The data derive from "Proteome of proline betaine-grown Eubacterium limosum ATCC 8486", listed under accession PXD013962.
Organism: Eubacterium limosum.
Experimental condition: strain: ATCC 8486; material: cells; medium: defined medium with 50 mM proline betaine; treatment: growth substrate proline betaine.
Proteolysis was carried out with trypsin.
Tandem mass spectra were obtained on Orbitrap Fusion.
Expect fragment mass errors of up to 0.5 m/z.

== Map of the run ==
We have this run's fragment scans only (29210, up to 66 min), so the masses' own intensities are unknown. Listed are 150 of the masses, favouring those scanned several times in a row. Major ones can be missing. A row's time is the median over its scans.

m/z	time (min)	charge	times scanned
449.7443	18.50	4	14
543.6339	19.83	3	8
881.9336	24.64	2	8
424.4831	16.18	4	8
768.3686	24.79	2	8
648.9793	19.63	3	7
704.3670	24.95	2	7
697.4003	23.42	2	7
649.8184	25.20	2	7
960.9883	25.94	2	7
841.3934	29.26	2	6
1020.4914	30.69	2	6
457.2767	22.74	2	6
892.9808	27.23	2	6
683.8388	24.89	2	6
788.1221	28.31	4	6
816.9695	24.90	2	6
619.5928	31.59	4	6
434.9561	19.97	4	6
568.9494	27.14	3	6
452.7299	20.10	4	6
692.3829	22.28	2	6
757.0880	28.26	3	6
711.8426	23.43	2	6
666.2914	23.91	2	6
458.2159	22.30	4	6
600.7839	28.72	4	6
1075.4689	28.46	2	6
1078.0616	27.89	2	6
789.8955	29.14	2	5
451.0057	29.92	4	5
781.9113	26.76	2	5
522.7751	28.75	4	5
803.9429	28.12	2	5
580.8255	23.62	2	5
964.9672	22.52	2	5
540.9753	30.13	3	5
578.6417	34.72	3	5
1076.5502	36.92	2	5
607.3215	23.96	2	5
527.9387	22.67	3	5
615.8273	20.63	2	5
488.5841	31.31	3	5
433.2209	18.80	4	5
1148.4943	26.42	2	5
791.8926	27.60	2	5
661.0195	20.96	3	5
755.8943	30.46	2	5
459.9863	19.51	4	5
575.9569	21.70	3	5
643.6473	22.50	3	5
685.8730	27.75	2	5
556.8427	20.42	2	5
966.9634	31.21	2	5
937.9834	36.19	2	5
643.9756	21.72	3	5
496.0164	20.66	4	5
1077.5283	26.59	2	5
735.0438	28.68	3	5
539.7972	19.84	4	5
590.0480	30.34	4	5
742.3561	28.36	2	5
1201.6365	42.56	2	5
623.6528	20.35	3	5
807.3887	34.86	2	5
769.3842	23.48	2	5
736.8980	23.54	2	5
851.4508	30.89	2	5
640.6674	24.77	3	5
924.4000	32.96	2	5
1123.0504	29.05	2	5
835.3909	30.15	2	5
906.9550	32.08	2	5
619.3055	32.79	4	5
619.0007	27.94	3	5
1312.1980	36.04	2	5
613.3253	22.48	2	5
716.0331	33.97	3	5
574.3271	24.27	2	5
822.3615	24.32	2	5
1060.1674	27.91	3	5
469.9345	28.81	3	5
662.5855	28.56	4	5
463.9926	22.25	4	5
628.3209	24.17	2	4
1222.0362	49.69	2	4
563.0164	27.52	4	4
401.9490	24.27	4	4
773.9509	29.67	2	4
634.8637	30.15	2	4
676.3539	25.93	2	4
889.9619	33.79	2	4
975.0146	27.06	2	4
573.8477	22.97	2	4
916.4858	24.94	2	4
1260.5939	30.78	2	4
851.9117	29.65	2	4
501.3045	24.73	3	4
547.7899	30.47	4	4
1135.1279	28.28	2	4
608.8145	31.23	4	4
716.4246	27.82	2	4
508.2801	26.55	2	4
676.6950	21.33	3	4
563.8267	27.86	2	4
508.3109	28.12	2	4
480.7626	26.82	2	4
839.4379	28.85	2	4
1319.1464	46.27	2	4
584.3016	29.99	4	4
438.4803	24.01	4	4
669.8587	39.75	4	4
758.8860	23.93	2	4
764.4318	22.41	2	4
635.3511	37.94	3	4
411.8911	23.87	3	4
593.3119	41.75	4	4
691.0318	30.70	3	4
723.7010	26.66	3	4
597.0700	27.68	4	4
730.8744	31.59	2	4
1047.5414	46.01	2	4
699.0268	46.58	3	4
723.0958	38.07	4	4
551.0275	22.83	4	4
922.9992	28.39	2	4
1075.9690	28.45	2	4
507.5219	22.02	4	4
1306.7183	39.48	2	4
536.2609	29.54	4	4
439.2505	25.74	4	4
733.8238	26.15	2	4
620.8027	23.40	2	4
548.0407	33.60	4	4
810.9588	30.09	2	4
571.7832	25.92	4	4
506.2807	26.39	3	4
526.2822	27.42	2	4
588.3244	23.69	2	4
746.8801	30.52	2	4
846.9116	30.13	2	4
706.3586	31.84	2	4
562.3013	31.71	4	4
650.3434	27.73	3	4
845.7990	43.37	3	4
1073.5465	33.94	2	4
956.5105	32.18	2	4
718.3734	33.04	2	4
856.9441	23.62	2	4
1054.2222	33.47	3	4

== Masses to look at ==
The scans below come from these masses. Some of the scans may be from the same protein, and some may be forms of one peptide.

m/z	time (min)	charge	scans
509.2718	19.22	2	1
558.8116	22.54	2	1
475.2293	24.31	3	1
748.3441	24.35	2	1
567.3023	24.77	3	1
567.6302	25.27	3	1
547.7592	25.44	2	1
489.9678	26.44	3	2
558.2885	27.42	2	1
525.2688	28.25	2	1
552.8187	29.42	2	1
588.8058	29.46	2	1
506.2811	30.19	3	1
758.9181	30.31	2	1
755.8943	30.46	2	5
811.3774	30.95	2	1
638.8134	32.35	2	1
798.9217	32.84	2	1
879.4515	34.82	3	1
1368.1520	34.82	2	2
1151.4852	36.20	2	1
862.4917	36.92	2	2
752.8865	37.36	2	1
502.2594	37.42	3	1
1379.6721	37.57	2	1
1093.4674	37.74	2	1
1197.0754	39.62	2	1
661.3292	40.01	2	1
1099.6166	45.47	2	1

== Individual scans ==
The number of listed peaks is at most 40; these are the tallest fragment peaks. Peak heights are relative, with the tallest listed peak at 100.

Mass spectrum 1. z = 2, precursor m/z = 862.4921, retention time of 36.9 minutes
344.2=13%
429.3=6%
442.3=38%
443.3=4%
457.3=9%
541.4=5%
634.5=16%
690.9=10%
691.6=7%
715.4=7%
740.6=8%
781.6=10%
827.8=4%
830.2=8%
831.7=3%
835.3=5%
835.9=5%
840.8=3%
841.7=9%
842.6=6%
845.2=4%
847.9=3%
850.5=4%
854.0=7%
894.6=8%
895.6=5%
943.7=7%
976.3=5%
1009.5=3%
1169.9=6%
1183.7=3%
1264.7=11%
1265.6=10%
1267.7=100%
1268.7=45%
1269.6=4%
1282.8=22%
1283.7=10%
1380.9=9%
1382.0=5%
Best match: MLVIPNIIDSSVPIGR
Estimated probability: 0.99
Other candidates: none
From: Serine--tRNA ligase (serS, A0AAC9QUM4)
Assigned peaks: [(344.2, "b3"), (429.3, "a4"), (442.3, "y4"), (443.3, "y4 13C"), (457.3, "b4"), (541.4, "y5"), (634.5, "y12^2"), (690.9, "y13^2"), (715.4, "y7"), (740.6, "y14^2"), (781.6, "b7"), (894.6, "b8"), (895.6, "b8 13C"), (943.7, "y9"), (1009.5, "b9"), (1183.7, "b11"), (1264.7, "b12-H2O"), (1265.6, "b12-H2O 13C"), (1267.7, "y12"), (1268.7, "y12 13C"), (1282.8, "b12"), (1283.7, "b12 13C"), (1380.9, "y13"), (1382.0, "y13 13C")]

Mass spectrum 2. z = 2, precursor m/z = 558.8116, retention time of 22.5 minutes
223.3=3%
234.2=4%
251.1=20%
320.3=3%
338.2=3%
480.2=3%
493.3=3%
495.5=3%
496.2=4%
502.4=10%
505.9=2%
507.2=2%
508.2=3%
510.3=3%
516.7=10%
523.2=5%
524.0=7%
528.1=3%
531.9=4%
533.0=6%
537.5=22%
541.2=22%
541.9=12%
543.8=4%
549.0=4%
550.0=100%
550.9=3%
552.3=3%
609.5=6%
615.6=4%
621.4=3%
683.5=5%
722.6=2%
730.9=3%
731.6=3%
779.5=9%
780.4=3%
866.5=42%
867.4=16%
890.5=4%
Best match: LHSGILSYAR
Estimated probability: 0.99
Other candidates: none
From: Serine--tRNA ligase (serS, A0AAC9QUM4)
Assigned peaks: [(223.3, "a2"), (251.1, "b2"), (320.3, "b3-H2O"), (338.2, "b3"), (496.2, "y4"), (502.4, "y9^2"), (508.2, "b5"), (550.0, "parent-H2O^2"), (609.5, "y5"), (621.4, "b6"), (722.6, "y6"), (779.5, "y7"), (780.4, "y7 13C"), (866.5, "y8"), (867.4, "y8 13C")]

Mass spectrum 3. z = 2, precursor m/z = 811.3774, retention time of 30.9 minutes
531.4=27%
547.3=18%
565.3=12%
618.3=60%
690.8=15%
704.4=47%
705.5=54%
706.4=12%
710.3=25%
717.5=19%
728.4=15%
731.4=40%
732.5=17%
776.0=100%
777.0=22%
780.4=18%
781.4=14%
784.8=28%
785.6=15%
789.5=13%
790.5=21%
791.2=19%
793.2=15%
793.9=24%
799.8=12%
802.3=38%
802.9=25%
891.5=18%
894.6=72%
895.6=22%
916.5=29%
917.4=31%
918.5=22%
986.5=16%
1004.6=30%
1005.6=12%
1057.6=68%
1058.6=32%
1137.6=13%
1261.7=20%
Best match: TSGN(+0.98)GFYYLSGDIAR
Estimated probability: 0.95
Other candidates: none
From: Serine--tRNA ligase (serS, A0AAC9QUM4)
Assigned peaks: [(531.4, "y5"), (547.3, "b6-H2O"), (565.3, "b6"), (618.3, "y6"), (710.3, "b7-H2O"), (717.5, "y13^2"), (728.4, "b7"), (731.4, "y7"), (732.5, "y7 13C"), (802.3, "parent-H2O^2"), (891.5, "b8"), (894.6, "y8"), (895.6, "y8 13C"), (986.5, "b9-H2O"), (1004.6, "b9"), (1005.6, "b9 13C"), (1057.6, "y9"), (1058.6, "y9 13C"), (1261.7, "y11")]

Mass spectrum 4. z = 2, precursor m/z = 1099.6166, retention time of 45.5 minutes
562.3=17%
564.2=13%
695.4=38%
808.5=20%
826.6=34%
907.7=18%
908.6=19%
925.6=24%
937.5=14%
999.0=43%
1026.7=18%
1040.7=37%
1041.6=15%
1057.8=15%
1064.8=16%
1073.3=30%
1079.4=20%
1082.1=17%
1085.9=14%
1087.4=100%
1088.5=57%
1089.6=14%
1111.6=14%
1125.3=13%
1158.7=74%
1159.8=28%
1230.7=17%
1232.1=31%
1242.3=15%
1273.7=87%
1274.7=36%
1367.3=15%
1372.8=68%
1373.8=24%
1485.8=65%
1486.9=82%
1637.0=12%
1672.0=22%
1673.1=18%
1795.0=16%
Best match: NISVISVIVDAPTDVISALSGK
Estimated probability: 0.90
Other candidates: none
From: Iron-only hydrogenase system regulator (B2M23_09780, A0AAC9QTW5)
Assigned peaks: [(562.3, "y6"), (695.4, "b7-H2O"), (808.5, "b8-H2O"), (826.6, "b8"), (907.7, "b9-H2O"), (908.6, "b9-NH3"), (925.6, "b9"), (1040.7, "b10"), (1041.6, "b10 13C"), (1087.4, "y11"), (1088.5, "y11 13C"), (1111.6, "b11"), (1158.7, "y12"), (1159.8, "y12 13C"), (1273.7, "y13"), (1274.7, "y13 13C"), (1372.8, "y14"), (1373.8, "y14 13C"), (1485.8, "y15"), (1637.0, "b16"), (1672.0, "y17"), (1673.1, "y17 13C"), (1795.0, "b18")]

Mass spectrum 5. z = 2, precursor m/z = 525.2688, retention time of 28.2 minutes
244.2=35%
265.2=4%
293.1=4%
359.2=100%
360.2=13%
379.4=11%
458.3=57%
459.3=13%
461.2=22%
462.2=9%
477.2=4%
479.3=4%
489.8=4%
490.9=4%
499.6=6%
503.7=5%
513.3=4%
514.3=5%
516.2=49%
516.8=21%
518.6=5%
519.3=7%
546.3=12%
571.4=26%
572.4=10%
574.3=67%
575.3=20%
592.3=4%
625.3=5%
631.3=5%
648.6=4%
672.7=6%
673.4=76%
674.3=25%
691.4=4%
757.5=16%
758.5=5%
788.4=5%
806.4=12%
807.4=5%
Best match: EYWIVDPK
Estimated probability: 0.99
Other candidates: none
From: Uma2 family endonuclease (B2M23_05945, A0AAC9W1X5)
Assigned peaks: [(244.2, "y2"), (265.2, "a2"), (293.1, "b2"), (359.2, "y3"), (360.2, "y3 13C"), (379.4, "y6^2"), (458.3, "y4"), (459.3, "y4 13C"), (461.2, "b3-H2O"), (462.2, "b3-H2O 13C"), (479.3, "b3"), (516.2, "parent-H2O^2"), (571.4, "y5"), (572.4, "y5 13C"), (574.3, "b4-H2O"), (575.3, "b4-H2O 13C"), (592.3, "b4"), (673.4, "b5-H2O"), (674.3, "b5-H2O 13C"), (691.4, "b5"), (757.5, "y6"), (758.5, "y6 13C"), (788.4, "b6-H2O"), (806.4, "b6"), (807.4, "b6 13C")]

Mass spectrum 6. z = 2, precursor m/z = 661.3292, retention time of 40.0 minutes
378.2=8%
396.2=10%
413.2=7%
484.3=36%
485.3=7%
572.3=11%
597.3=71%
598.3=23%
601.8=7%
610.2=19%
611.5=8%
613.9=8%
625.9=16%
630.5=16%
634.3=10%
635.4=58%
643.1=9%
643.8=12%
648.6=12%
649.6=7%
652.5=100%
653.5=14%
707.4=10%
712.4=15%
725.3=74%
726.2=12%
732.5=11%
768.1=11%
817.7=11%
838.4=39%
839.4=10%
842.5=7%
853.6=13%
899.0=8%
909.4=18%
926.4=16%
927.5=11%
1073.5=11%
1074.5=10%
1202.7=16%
Best match: GLELALDDVFET
Estimated probability: 0.99
Other candidates: none
From: Uma2 family endonuclease (B2M23_05945, A0AAC9W1X5)
Assigned peaks: [(378.2, "y3-H2O"), (396.2, "y3"), (413.2, "b4"), (484.3, "b5"), (485.3, "b5 13C"), (597.3, "b6"), (598.3, "b6 13C"), (610.2, "y5"), (652.5, "parent-H2O^2"), (712.4, "b7"), (725.3, "y6"), (726.2, "y6 13C"), (838.4, "y7"), (839.4, "y7 13C"), (909.4, "y8"), (926.4, "b9"), (927.5, "b9 13C"), (1073.5, "b10"), (1202.7, "b11")]

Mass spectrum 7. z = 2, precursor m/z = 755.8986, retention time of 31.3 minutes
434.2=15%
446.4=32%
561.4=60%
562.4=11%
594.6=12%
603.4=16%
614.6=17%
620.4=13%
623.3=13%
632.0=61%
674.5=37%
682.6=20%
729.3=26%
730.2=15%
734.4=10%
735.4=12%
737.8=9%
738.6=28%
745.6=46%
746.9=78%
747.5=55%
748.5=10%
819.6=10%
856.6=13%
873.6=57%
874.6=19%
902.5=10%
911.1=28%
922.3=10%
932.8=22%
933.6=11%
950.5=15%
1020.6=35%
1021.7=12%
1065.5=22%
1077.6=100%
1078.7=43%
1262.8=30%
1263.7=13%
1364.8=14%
Best match: FTGQGFQAIDSIVK
Estimated probability: 0.99
Other candidates: none
From: ATP phosphoribosyltransferase regulatory subunit (hisZ, A0AAC9QSG1)
Assigned peaks: [(434.2, "b4"), (446.4, "y4"), (561.4, "y5"), (562.4, "y5 13C"), (603.4, "y11^2"), (620.4, "b6-H2O"), (632.0, "y12^2"), (674.5, "y6"), (682.6, "y13^2"), (745.6, "y7"), (746.9, "parent-H2O^2"), (856.6, "y8-NH3"), (873.6, "y8"), (874.6, "y8 13C"), (950.5, "b9"), (1020.6, "y9"), (1021.7, "y9 13C"), (1065.5, "b10"), (1077.6, "y10"), (1078.7, "y10 13C"), (1262.8, "y12"), (1263.7, "y12 13C"), (1364.8, "b13")]

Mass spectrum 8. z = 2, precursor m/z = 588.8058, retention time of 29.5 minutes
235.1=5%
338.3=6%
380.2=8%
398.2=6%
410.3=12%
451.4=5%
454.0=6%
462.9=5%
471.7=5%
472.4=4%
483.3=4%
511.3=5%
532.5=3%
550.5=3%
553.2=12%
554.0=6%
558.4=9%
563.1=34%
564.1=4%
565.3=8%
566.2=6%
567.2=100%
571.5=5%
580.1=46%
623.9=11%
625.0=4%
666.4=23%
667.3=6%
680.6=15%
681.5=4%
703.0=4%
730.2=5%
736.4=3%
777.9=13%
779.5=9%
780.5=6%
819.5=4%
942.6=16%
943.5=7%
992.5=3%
Best match: FSYLTNIYR
Estimated probability: 0.99
Other candidates: none
From: ATP phosphoribosyltransferase regulatory subunit (hisZ, A0AAC9QSG1)
Assigned peaks: [(235.1, "b2"), (338.3, "y2"), (380.2, "b3-H2O"), (398.2, "b3"), (451.4, "y3"), (483.3, "a4"), (511.3, "b4"), (565.3, "y4"), (580.1, "parent-H2O^2"), (666.4, "y5"), (667.3, "y5 13C"), (779.5, "y6"), (780.5, "y6 13C"), (942.6, "y7"), (943.5, "y7 13C")]

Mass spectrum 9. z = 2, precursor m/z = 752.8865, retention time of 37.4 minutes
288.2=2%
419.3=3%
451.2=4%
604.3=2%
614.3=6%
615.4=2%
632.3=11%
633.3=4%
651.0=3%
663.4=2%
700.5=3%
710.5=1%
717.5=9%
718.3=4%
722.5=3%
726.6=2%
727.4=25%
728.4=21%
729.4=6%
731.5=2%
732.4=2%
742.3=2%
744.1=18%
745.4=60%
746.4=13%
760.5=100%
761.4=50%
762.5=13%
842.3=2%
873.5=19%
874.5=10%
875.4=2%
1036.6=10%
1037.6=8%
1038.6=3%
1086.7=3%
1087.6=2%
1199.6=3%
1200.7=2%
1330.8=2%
Best match: GFTYYIPPFMIR
Estimated probability: 0.99
Other candidates: none
From: Serine--tRNA ligase (serS, A0AAC9QUM4)
Assigned peaks: [(288.2, "y2"), (419.3, "y3"), (451.2, "b4-H2O"), (604.3, "a5"), (614.3, "b5-H2O"), (615.4, "b5-H2O 13C"), (632.3, "b5"), (633.3, "b5 13C"), (651.0, "y10^2"), (663.4, "y5"), (717.5, "a6"), (727.4, "b6-H2O"), (744.1, "parent-H2O^2"), (745.4, "b6"), (746.4, "b6 13C"), (760.5, "y6"), (761.4, "y6 13C"), (842.3, "b7"), (873.5, "y7"), (874.5, "y7 13C"), (1036.6, "y8"), (1037.6, "y8 13C"), (1086.7, "b9"), (1087.6, "b9 13C"), (1330.8, "b11")]

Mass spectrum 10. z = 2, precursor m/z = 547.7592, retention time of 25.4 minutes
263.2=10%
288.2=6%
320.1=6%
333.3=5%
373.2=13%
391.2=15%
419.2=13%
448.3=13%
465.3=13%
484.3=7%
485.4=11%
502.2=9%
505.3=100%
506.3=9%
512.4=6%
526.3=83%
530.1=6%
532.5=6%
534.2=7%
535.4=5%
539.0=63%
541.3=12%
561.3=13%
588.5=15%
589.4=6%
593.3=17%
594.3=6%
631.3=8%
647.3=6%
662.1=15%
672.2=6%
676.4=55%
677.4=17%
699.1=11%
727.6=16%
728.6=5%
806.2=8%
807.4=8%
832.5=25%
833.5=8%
Best match: FN(+0.98)GVDLDSAR
Estimated probability: 0.98
Other candidates: none
From: Serine--tRNA ligase (serS, A0AAC9QUM4)
Assigned peaks: [(263.2, "b2"), (320.1, "b3"), (333.3, "y3"), (391.2, "a4"), (419.2, "b4"), (448.3, "y4"), (465.3, "y9-H2O^2"), (534.2, "b5"), (539.0, "parent-H2O^2"), (561.3, "y5"), (647.3, "b6"), (676.4, "y6"), (677.4, "y6 13C"), (832.5, "y8"), (833.5, "y8 13C")]

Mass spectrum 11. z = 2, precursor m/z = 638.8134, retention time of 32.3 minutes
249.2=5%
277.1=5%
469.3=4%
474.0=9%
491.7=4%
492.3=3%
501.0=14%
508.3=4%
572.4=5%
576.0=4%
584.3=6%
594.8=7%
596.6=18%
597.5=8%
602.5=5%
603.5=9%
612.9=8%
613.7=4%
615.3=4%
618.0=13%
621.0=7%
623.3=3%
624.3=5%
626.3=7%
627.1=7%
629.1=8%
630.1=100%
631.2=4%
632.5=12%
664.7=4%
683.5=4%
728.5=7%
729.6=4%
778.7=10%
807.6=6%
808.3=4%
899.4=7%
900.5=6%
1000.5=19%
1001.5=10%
Best match: LYTN(+0.98)TVDFFR
Estimated probability: 0.85
Other candidates: none
From: Serine--tRNA ligase (serS, A0AAC9QUM4)
Assigned peaks: [(249.2, "a2"), (277.1, "b2"), (469.3, "y3"), (501.0, "y8^2"), (584.3, "y4"), (630.1, "parent-H2O^2"), (683.5, "y5"), (808.3, "b7"), (899.4, "y7"), (1000.5, "y8"), (1001.5, "y8 13C")]

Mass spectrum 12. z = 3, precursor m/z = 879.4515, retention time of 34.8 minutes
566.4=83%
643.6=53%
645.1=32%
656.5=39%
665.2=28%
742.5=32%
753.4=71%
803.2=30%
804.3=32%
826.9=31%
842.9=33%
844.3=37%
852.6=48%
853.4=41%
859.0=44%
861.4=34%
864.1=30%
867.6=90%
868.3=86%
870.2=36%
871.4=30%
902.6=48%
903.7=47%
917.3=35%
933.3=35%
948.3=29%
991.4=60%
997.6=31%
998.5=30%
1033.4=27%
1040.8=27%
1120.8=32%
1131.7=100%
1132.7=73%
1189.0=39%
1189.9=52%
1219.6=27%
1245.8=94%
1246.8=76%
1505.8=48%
Best match: KVEAEVFVGNDTTDPYEVAQALIK
Estimated probability: 0.99
Other candidates: none
From: GTP pyrophosphokinase (B2M23_10595, A0AAC9QUN6)
Assigned peaks: [(566.4, "y10^2"), (643.6, "y6"), (656.5, "b6"), (742.5, "y7"), (753.4, "b14^2"), (868.3, "y16^2"), (902.6, "b8"), (948.3, "b17^2"), (991.4, "y18^2"), (997.6, "b18^2"), (1033.4, "b19^2"), (1040.8, "y19^2"), (1131.7, "y10"), (1189.0, "b22^2"), (1245.8, "b23^2"), (1246.8, "y11"), (1505.8, "b14")]

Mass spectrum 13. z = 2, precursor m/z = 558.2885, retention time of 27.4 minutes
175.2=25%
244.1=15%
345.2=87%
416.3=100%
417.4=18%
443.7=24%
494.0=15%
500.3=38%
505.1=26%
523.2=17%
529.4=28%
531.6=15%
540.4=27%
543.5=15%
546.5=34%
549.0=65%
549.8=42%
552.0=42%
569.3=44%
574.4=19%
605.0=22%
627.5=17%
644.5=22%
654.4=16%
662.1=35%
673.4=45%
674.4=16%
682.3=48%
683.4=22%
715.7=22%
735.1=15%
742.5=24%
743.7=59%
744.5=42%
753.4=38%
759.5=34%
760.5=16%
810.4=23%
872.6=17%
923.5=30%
Best match: ENLDDIAGIR
Estimated probability: 0.99
Other candidates: none
From: GTP pyrophosphokinase (B2M23_10595, A0AAC9QUN6)
Assigned peaks: [(175.2, "y1"), (244.1, "b2"), (345.2, "y3"), (416.3, "y4"), (417.4, "y4 13C"), (494.0, "y9^2"), (529.4, "y5"), (549.0, "parent-H2O^2"), (569.3, "b5-H2O"), (627.5, "y6-NH3"), (644.5, "y6"), (682.3, "b6-H2O"), (742.5, "y7-NH3"), (753.4, "b7-H2O"), (759.5, "y7"), (760.5, "y7 13C"), (810.4, "b8-H2O"), (872.6, "y8"), (923.5, "b9-H2O")]

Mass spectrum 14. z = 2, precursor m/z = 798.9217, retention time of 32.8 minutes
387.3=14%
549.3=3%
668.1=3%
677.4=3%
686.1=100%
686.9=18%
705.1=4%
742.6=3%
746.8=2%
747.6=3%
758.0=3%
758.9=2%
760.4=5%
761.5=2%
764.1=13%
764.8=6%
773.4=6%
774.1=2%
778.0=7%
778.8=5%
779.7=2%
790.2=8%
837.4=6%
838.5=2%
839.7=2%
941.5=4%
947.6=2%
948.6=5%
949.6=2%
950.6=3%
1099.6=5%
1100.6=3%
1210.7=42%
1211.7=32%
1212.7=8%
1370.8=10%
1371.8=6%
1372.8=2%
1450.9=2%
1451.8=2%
Best match: IIC(+57.02)PYIEDIYAVK
Estimated probability: 0.99
Other candidates: none
From: GTP pyrophosphokinase (B2M23_10595, A0AAC9QUN6)
Assigned peaks: [(387.3, "b3"), (686.1, "y11^2"), (760.4, "b6"), (761.5, "b6 13C"), (790.2, "parent-H2O^2"), (837.4, "y7"), (838.5, "y7 13C"), (950.6, "y8"), (1099.6, "b9-H2O"), (1210.7, "y10"), (1211.7, "y10 13C"), (1370.8, "y11"), (1371.8, "y11 13C"), (1450.9, "b12"), (1451.8, "b12 13C")]

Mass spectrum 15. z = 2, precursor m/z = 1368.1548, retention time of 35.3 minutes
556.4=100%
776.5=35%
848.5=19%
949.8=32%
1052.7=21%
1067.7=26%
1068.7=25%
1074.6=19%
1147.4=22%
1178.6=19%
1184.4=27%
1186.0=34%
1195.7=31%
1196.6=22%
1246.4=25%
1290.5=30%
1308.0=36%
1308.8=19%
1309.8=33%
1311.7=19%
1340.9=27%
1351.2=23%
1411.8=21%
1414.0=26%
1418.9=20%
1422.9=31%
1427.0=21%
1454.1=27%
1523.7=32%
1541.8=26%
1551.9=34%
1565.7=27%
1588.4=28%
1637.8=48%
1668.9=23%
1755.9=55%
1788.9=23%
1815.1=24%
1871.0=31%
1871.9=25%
Best match: MLENYTIDGFENIQYQGYPALQK
Estimated probability: 0.90
Other candidates: none
From: ATP phosphoribosyltransferase regulatory subunit (hisZ, A0AAC9QSG1)
Assigned peaks: [(556.4, "y5"), (776.5, "y7"), (848.5, "b7-NH3"), (1067.7, "y9"), (1178.6, "y10-NH3"), (1184.4, "b10"), (1195.7, "y10"), (1196.6, "y10 13C"), (1246.4, "y21^2"), (1422.9, "y12"), (1523.7, "b13-NH3"), (1551.9, "y13"), (1668.9, "b14"), (1755.9, "y15"), (1815.1, "b15-NH3"), (1871.0, "y16"), (1871.9, "y16 13C")]

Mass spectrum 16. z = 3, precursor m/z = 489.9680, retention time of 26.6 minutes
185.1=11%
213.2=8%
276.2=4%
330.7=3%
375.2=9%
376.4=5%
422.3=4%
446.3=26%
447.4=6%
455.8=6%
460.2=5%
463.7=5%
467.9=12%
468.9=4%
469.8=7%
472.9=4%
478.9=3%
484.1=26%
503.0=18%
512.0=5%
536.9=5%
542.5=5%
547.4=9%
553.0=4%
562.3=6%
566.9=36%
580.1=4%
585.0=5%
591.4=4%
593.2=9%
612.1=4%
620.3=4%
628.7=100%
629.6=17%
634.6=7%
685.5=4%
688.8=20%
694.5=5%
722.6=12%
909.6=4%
Best match: VLALKPDATLAVTR
Estimated probability: 0.99
Other candidates: none
From: ATP phosphoribosyltransferase regulatory subunit (hisZ, A0AAC9QSG1)
Assigned peaks: [(185.1, "a2"), (213.2, "b2"), (276.2, "y2"), (375.2, "y3"), (446.3, "y4"), (447.4, "y4 13C"), (484.1, "parent-H2O^3"), (503.0, "b10-H2O^2"), (512.0, "b10^2"), (547.4, "b11^2"), (593.2, "y11^2"), (628.7, "y12^2"), (909.6, "b9")]

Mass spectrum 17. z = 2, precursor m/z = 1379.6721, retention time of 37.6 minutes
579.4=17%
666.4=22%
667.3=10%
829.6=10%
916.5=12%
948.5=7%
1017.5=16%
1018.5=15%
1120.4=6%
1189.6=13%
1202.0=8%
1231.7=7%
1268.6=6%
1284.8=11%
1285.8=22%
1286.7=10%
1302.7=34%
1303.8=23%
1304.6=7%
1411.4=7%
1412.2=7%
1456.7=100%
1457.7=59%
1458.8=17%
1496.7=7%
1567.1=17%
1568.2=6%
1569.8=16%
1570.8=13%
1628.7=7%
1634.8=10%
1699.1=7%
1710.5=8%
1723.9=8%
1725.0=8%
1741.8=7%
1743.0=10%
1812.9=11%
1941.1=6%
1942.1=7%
Best match: FIDTILDENQLPQTLTSYSPC(+57.02)FR
Estimated probability: 0.90
Other candidates: none
From: Serine--tRNA ligase (serS, A0AAC9QUM4)
Assigned peaks: [(579.4, "y4"), (666.4, "y5"), (667.3, "y5 13C"), (829.6, "y6"), (916.5, "y7"), (1017.5, "y8"), (1189.6, "b10"), (1231.7, "y10"), (1284.8, "b11-H2O"), (1285.8, "b11-NH3"), (1286.7, "b11-NH3 13C"), (1302.7, "b11"), (1303.8, "b11 13C"), (1456.7, "y12"), (1457.7, "y12 13C"), (1569.8, "y13"), (1570.8, "y13 13C"), (1723.9, "b15-H2O"), (1741.8, "b15"), (1941.1, "y16"), (1942.1, "y16 13C")]

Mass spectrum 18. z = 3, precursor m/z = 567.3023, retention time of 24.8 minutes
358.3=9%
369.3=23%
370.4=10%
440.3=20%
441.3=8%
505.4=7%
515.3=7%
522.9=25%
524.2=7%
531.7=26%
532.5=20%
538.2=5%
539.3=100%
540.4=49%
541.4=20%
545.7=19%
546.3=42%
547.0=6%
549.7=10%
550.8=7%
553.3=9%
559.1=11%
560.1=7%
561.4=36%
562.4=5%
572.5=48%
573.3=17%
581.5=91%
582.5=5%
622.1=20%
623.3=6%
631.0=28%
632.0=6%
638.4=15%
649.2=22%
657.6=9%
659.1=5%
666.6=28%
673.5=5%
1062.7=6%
Best match: YFAHTLNNTVVAPPR
Estimated probability: 0.90
Other candidates: none
From: Serine--tRNA ligase (serS, A0AAC9QUM4)
Assigned peaks: [(369.3, "y3"), (440.3, "y4"), (441.3, "y4 13C"), (522.9, "b9-H2O^2"), (539.3, "y5"), (561.4, "parent-H2O^3"), (572.5, "b10-H2O^2"), (581.5, "b10^2"), (622.1, "b11-H2O^2"), (631.0, "b11^2"), (638.4, "y6"), (657.6, "b12-H2O^2"), (666.6, "b12^2")]

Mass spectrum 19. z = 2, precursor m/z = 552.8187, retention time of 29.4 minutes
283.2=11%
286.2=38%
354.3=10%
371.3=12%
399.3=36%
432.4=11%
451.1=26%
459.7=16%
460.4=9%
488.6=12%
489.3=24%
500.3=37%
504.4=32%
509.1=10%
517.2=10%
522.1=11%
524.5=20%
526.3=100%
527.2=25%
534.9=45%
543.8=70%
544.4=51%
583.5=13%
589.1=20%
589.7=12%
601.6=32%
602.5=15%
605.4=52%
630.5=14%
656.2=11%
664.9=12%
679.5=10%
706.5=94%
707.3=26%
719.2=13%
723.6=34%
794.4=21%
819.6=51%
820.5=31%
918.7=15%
Best match: GEVLTTPLFK
Estimated probability: 0.99
Other candidates: none
From: Uma2 family endonuclease (B2M23_05945, A0AAC9W1X5)
Assigned peaks: [(286.2, "b3"), (371.3, "a4"), (399.3, "b4"), (500.3, "b5"), (504.4, "y4"), (524.5, "y9^2"), (543.8, "parent-H2O^2"), (583.5, "b6-H2O"), (605.4, "y5"), (706.5, "y6"), (707.3, "y6 13C"), (819.6, "y7"), (820.5, "y7 13C"), (918.7, "y8")]

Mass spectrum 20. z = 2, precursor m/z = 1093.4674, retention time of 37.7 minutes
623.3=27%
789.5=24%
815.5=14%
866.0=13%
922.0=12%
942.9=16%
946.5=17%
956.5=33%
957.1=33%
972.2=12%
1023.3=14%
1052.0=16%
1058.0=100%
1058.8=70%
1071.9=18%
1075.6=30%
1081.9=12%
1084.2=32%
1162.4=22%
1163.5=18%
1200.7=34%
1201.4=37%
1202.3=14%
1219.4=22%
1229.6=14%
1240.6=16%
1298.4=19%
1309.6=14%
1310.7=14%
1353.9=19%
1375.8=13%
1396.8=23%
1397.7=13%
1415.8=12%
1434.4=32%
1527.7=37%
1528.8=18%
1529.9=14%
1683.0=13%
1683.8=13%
Best match: SDVVTGVMSFSEMENMMYK isolated at M+1
Estimated probability: 0.90
Other candidates: none
From: Serine--tRNA ligase (serS, A0AAC9QUM4)
Assigned peaks: [(789.5, "b8"), (815.5, "y6"), (946.5, "y7"), (1075.6, "y8"), (1084.2, "parent-H2O^2"), (1162.4, "y9"), (1163.5, "y9 13C"), (1309.6, "y10"), (1310.7, "y10 13C"), (1396.8, "y11"), (1397.7, "y11 13C"), (1527.7, "y12"), (1528.8, "y12 13C")]

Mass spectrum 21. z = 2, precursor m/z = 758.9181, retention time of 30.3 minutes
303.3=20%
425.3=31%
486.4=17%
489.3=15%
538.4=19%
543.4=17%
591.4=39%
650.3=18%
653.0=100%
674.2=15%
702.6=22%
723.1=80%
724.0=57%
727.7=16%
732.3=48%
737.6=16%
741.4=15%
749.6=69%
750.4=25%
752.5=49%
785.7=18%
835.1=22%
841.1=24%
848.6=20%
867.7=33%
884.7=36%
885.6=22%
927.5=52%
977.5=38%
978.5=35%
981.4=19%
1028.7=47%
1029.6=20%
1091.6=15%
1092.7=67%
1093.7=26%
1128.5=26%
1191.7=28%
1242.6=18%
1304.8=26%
Best match: LVLVDEVVEMDKK
Estimated probability: 0.99
Other candidates: none
From: Serine--tRNA ligase (serS, A0AAC9QUM4)
Assigned peaks: [(425.3, "b4"), (489.3, "y8^2"), (650.3, "y5"), (653.0, "y11^2"), (702.6, "y12^2"), (749.6, "y6"), (848.6, "y7"), (867.7, "b8"), (977.5, "y8"), (1092.7, "y9"), (1093.7, "y9 13C"), (1191.7, "y10"), (1242.6, "b11"), (1304.8, "y11")]

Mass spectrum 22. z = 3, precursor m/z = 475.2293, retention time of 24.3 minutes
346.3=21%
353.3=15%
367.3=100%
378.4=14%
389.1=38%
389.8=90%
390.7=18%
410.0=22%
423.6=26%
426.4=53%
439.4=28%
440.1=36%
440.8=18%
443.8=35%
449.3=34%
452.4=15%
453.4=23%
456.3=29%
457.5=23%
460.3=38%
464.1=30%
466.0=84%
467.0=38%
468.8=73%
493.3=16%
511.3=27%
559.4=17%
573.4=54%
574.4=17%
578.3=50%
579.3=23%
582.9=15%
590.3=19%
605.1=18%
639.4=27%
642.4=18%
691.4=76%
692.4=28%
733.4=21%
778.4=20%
Best match: KMEALC(+57.02)INDAMK
Estimated probability: 0.99
Other candidates: none
From: ATP phosphoribosyltransferase regulatory subunit (hisZ, A0AAC9QSG1)
Assigned peaks: [(346.3, "y6^2"), (367.3, "b6^2"), (389.1, "b3"), (423.6, "b7^2"), (426.4, "y7^2"), (460.3, "b4"), (464.1, "y4"), (573.4, "b5"), (574.4, "b5 13C"), (578.3, "y5"), (579.3, "y5 13C"), (582.9, "y10^2"), (639.4, "b11^2 or y11-H2O^2"), (691.4, "y6"), (692.4, "y6 13C"), (733.4, "b6")]

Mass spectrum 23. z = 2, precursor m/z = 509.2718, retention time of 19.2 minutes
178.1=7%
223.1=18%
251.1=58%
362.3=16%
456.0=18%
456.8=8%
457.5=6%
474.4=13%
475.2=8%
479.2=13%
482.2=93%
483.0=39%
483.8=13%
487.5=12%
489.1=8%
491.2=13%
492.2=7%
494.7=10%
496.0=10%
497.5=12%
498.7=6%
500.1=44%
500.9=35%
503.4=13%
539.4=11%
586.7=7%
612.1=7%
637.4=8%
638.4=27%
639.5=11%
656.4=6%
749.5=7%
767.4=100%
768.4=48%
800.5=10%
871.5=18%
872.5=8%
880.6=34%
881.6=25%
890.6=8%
Best match: HLEVTGYAK
Estimated probability: 0.99
Other candidates: none
From: ATP phosphoribosyltransferase regulatory subunit (hisZ, A0AAC9QSG1)
Assigned peaks: [(223.1, "a2"), (251.1, "b2"), (362.3, "b3-H2O"), (479.2, "b4"), (500.1, "parent-H2O^2"), (539.4, "y5"), (637.4, "b6"), (638.4, "y6"), (639.5, "y6 13C"), (749.5, "y7-H2O"), (767.4, "y7"), (768.4, "y7 13C"), (800.5, "b7"), (871.5, "b8"), (872.5, "b8 13C"), (880.6, "y8"), (881.6, "y8 13C")]

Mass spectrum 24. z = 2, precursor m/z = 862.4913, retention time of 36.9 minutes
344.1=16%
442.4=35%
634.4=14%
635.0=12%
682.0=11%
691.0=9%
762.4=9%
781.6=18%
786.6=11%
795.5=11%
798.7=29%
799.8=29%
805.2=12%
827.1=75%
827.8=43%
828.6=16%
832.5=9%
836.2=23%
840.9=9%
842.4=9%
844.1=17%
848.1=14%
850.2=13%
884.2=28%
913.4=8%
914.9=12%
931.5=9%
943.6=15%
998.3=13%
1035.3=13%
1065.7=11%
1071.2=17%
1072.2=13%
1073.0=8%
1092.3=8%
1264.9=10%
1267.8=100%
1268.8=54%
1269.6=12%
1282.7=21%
The same precursor as scan 1 and at about the same time. The peaks in common include scan 1's b3, b7, b12, y4, y9, y12, y12^2 and y13^2.
Best match: MLVIPNIIDSSVPIGR
Estimated probability: 0.90
Other candidates: none
From: Serine--tRNA ligase (serS, A0AAC9QUM4)
Assigned peaks: [(344.1, "b3"), (442.4, "y4"), (634.4, "y12^2"), (691.0, "y13^2"), (781.6, "b7"), (943.6, "y9"), (1264.9, "b12-H2O"), (1267.8, "y12"), (1268.8, "y12 13C"), (1282.7, "b12")]

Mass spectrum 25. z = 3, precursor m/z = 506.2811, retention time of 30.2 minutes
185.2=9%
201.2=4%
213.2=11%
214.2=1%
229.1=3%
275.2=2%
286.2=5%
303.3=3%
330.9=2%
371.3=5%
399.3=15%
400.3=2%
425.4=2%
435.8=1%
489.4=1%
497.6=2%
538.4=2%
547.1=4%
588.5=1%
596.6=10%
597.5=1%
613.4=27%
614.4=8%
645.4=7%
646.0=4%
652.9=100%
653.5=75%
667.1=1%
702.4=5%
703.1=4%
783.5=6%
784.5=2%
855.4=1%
Best match: LVLVDEVVEMDKK
Estimated probability: 0.99
Other candidates: none
From: Serine--tRNA ligase (serS, A0AAC9QUM4)
Assigned peaks: [(185.2, "a2"), (213.2, "b2"), (547.1, "y9^2"), (596.6, "y10^2"), (652.9, "y11^2"), (702.4, "y12^2")]

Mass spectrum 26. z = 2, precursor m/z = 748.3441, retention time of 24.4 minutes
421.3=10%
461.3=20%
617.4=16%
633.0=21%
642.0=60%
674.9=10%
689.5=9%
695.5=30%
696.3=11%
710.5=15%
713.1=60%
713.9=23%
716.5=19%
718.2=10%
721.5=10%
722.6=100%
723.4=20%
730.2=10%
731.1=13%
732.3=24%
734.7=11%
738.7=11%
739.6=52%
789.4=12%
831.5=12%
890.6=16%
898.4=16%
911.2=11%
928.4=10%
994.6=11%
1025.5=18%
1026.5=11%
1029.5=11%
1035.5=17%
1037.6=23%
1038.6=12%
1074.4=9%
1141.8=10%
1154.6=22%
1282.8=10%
Best match: unknown

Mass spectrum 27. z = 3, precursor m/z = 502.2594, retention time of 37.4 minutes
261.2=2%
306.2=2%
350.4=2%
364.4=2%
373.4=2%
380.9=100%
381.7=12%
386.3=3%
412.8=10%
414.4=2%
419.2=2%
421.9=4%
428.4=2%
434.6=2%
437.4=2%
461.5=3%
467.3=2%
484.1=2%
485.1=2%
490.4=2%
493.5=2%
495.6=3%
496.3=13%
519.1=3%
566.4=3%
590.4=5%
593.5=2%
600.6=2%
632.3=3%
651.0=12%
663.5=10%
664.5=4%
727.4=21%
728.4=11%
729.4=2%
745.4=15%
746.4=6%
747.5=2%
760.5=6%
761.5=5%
The same neutral mass as scan 9, in a different charge state and at about the same time. Recurring here: scan 9's b5, b6, y5, y6 and y10^2.
Best match: GFTYYIPPFMIR
Estimated probability: 0.99
Other candidates: none
From: Serine--tRNA ligase (serS, A0AAC9QUM4)
Assigned peaks: [(373.4, "b6^2"), (380.9, "y6^2"), (412.8, "b7-H2O^2"), (421.9, "b7^2"), (496.3, "parent-H2O^3"), (566.4, "y4"), (632.3, "b5"), (651.0, "y10^2"), (663.5, "y5"), (664.5, "y5 13C"), (727.4, "b6-H2O"), (728.4, "b6-H2O 13C"), (745.4, "b6"), (746.4, "b6 13C"), (760.5, "y6")]

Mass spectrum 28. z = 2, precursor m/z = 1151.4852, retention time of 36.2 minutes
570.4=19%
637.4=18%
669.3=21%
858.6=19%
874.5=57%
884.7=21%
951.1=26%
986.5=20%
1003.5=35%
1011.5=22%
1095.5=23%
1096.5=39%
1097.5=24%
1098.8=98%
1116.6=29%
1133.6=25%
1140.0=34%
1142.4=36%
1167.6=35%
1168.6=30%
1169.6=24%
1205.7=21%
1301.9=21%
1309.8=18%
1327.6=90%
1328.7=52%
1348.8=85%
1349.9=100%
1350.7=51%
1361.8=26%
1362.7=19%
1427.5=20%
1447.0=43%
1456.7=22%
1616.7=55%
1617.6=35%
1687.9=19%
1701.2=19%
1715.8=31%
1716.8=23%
Best match: QEMVVVC(+57.02)EPEDSMMWFER
Estimated probability: 0.90
Other candidates: none
From: Serine--tRNA ligase (serS, A0AAC9QUM4)
Assigned peaks: [(570.4, "b5-NH3"), (637.4, "y4"), (669.3, "b6-NH3"), (858.6, "y13^2"), (986.5, "y7"), (1142.4, "parent-H2O^2"), (1327.6, "y10"), (1328.7, "y10 13C"), (1456.7, "y11"), (1616.7, "y12"), (1617.6, "y12 13C"), (1715.8, "y13"), (1716.8, "y13 13C")]

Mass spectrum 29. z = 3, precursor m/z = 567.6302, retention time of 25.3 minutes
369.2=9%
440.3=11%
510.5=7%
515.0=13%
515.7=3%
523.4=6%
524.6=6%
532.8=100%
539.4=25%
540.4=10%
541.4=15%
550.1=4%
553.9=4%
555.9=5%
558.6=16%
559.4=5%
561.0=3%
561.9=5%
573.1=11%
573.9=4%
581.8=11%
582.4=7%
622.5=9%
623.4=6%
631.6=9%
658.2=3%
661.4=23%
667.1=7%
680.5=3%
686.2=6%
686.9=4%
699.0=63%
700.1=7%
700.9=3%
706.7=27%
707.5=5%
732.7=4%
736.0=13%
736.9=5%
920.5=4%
Best match: no peptide assigned

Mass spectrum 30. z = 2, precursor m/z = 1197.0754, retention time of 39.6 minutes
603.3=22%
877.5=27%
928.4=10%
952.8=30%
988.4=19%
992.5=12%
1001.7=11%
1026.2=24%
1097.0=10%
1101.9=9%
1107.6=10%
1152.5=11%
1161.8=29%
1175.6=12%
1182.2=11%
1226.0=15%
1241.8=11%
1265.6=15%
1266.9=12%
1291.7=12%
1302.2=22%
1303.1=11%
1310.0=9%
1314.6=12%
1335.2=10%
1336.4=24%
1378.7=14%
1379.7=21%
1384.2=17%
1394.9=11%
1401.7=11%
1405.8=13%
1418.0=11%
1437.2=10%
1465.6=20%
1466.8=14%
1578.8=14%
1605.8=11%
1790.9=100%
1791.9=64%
Best match: NDIFIPDISILC(+57.02)DPDQFSGAR
Estimated probability: 0.99
Other candidates: none
From: Uma2 family endonuclease (B2M23_05945, A0AAC9W1X5)
Assigned peaks: [(603.3, "b5"), (877.5, "y8"), (928.4, "b8"), (992.5, "y9"), (1026.2, "y18^2"), (1152.5, "y10"), (1241.8, "b11"), (1265.6, "y11"), (1378.7, "y12"), (1401.7, "b12"), (1465.6, "y13"), (1466.8, "y13 13C"), (1578.8, "y14"), (1790.9, "y16"), (1791.9, "y16 13C")]

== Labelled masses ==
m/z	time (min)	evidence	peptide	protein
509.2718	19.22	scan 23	HLEVTGYAK	hisZ
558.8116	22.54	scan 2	LHSGILSYAR	serS
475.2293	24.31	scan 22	KMEALC(+57.02)INDAMK	hisZ
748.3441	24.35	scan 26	not assigned	-
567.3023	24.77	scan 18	YFAHTLNNTVVAPPR	serS
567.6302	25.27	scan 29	not assigned	-
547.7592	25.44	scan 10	FN(+0.98)GVDLDSAR	serS
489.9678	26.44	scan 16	VLALKPDATLAVTR	hisZ
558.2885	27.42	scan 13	ENLDDIAGIR	GTP pyrophosphokinase (A0AAC9QUN6)
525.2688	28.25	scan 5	EYWIVDPK	Uma2 family endonuclease (A0AAC9W1X5)
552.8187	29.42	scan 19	GEVLTTPLFK	Uma2 family endonuclease (A0AAC9W1X5)
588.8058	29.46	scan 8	FSYLTNIYR	hisZ
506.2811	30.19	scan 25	LVLVDEVVEMDKK	serS
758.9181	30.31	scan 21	LVLVDEVVEMDKK	serS
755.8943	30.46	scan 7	FTGQGFQAIDSIVK	hisZ
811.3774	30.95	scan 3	TSGN(+0.98)GFYYLSGDIAR	serS
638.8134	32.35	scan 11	LYTN(+0.98)TVDFFR	serS
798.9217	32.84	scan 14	IIC(+57.02)PYIEDIYAVK	GTP pyrophosphokinase (A0AAC9QUN6)
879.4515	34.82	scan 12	KVEAEVFVGNDTTDPYEVAQALIK	GTP pyrophosphokinase (A0AAC9QUN6)
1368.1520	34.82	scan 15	MLENYTIDGFENIQYQGYPALQK	hisZ
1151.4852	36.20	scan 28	QEMVVVC(+57.02)EPEDSMMWFER	serS
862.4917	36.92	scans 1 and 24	MLVIPNIIDSSVPIGR	serS
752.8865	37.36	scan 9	GFTYYIPPFMIR	serS
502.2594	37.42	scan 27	GFTYYIPPFMIR	serS
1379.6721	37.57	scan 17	FIDTILDENQLPQTLTSYSPC(+57.02)FR	serS
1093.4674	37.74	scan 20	SDVVTGVMSFSEMENMMYK isolated at M+1	serS
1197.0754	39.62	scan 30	NDIFIPDISILC(+57.02)DPDQFSGAR	Uma2 family endonuclease (A0AAC9W1X5)
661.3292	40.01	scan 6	GLELALDDVFET	Uma2 family endonuclease (A0AAC9W1X5)
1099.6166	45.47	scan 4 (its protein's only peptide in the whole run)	NISVISVIVDAPTDVISALSGK	Iron-only hydrogenase system regulator (A0AAC9QTW5) (rests on one peptide)

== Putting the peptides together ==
- Scans 1, 2, 3, 9, 10, 11, 17, 18, 20, 21, 24, 25, 27 and 28: 11 peptides of Serine--tRNA ligase (serS, A0AAC9QUM4). These scans cover residues 27-39, 105-120, 151-160, 162-186, 193-223, 243-265, 287-314 and 379-393 of its 426 residues.
- Scans 5, 6, 19 and 30: 4 peptides of Uma2 family endonuclease (B2M23_05945, A0AAC9W1X5). These scans cover residues 79-99, 134-141 and 161-182 of its 182 residues.
- Scans 7, 8, 15, 16, 22 and 23: 6 peptides of ATP phosphoribosyltransferase regulatory subunit (hisZ, A0AAC9QSG1). These scans cover residues 1-23, 72-85, 100-108, 227-238, 250-258 and 400-413 of its 417 residues.
- Scans 12, 13 and 14: 3 peptides of GTP pyrophosphokinase (B2M23_10595, A0AAC9QUN6). These scans cover residues 18-41 and 108-130 of its 238 residues.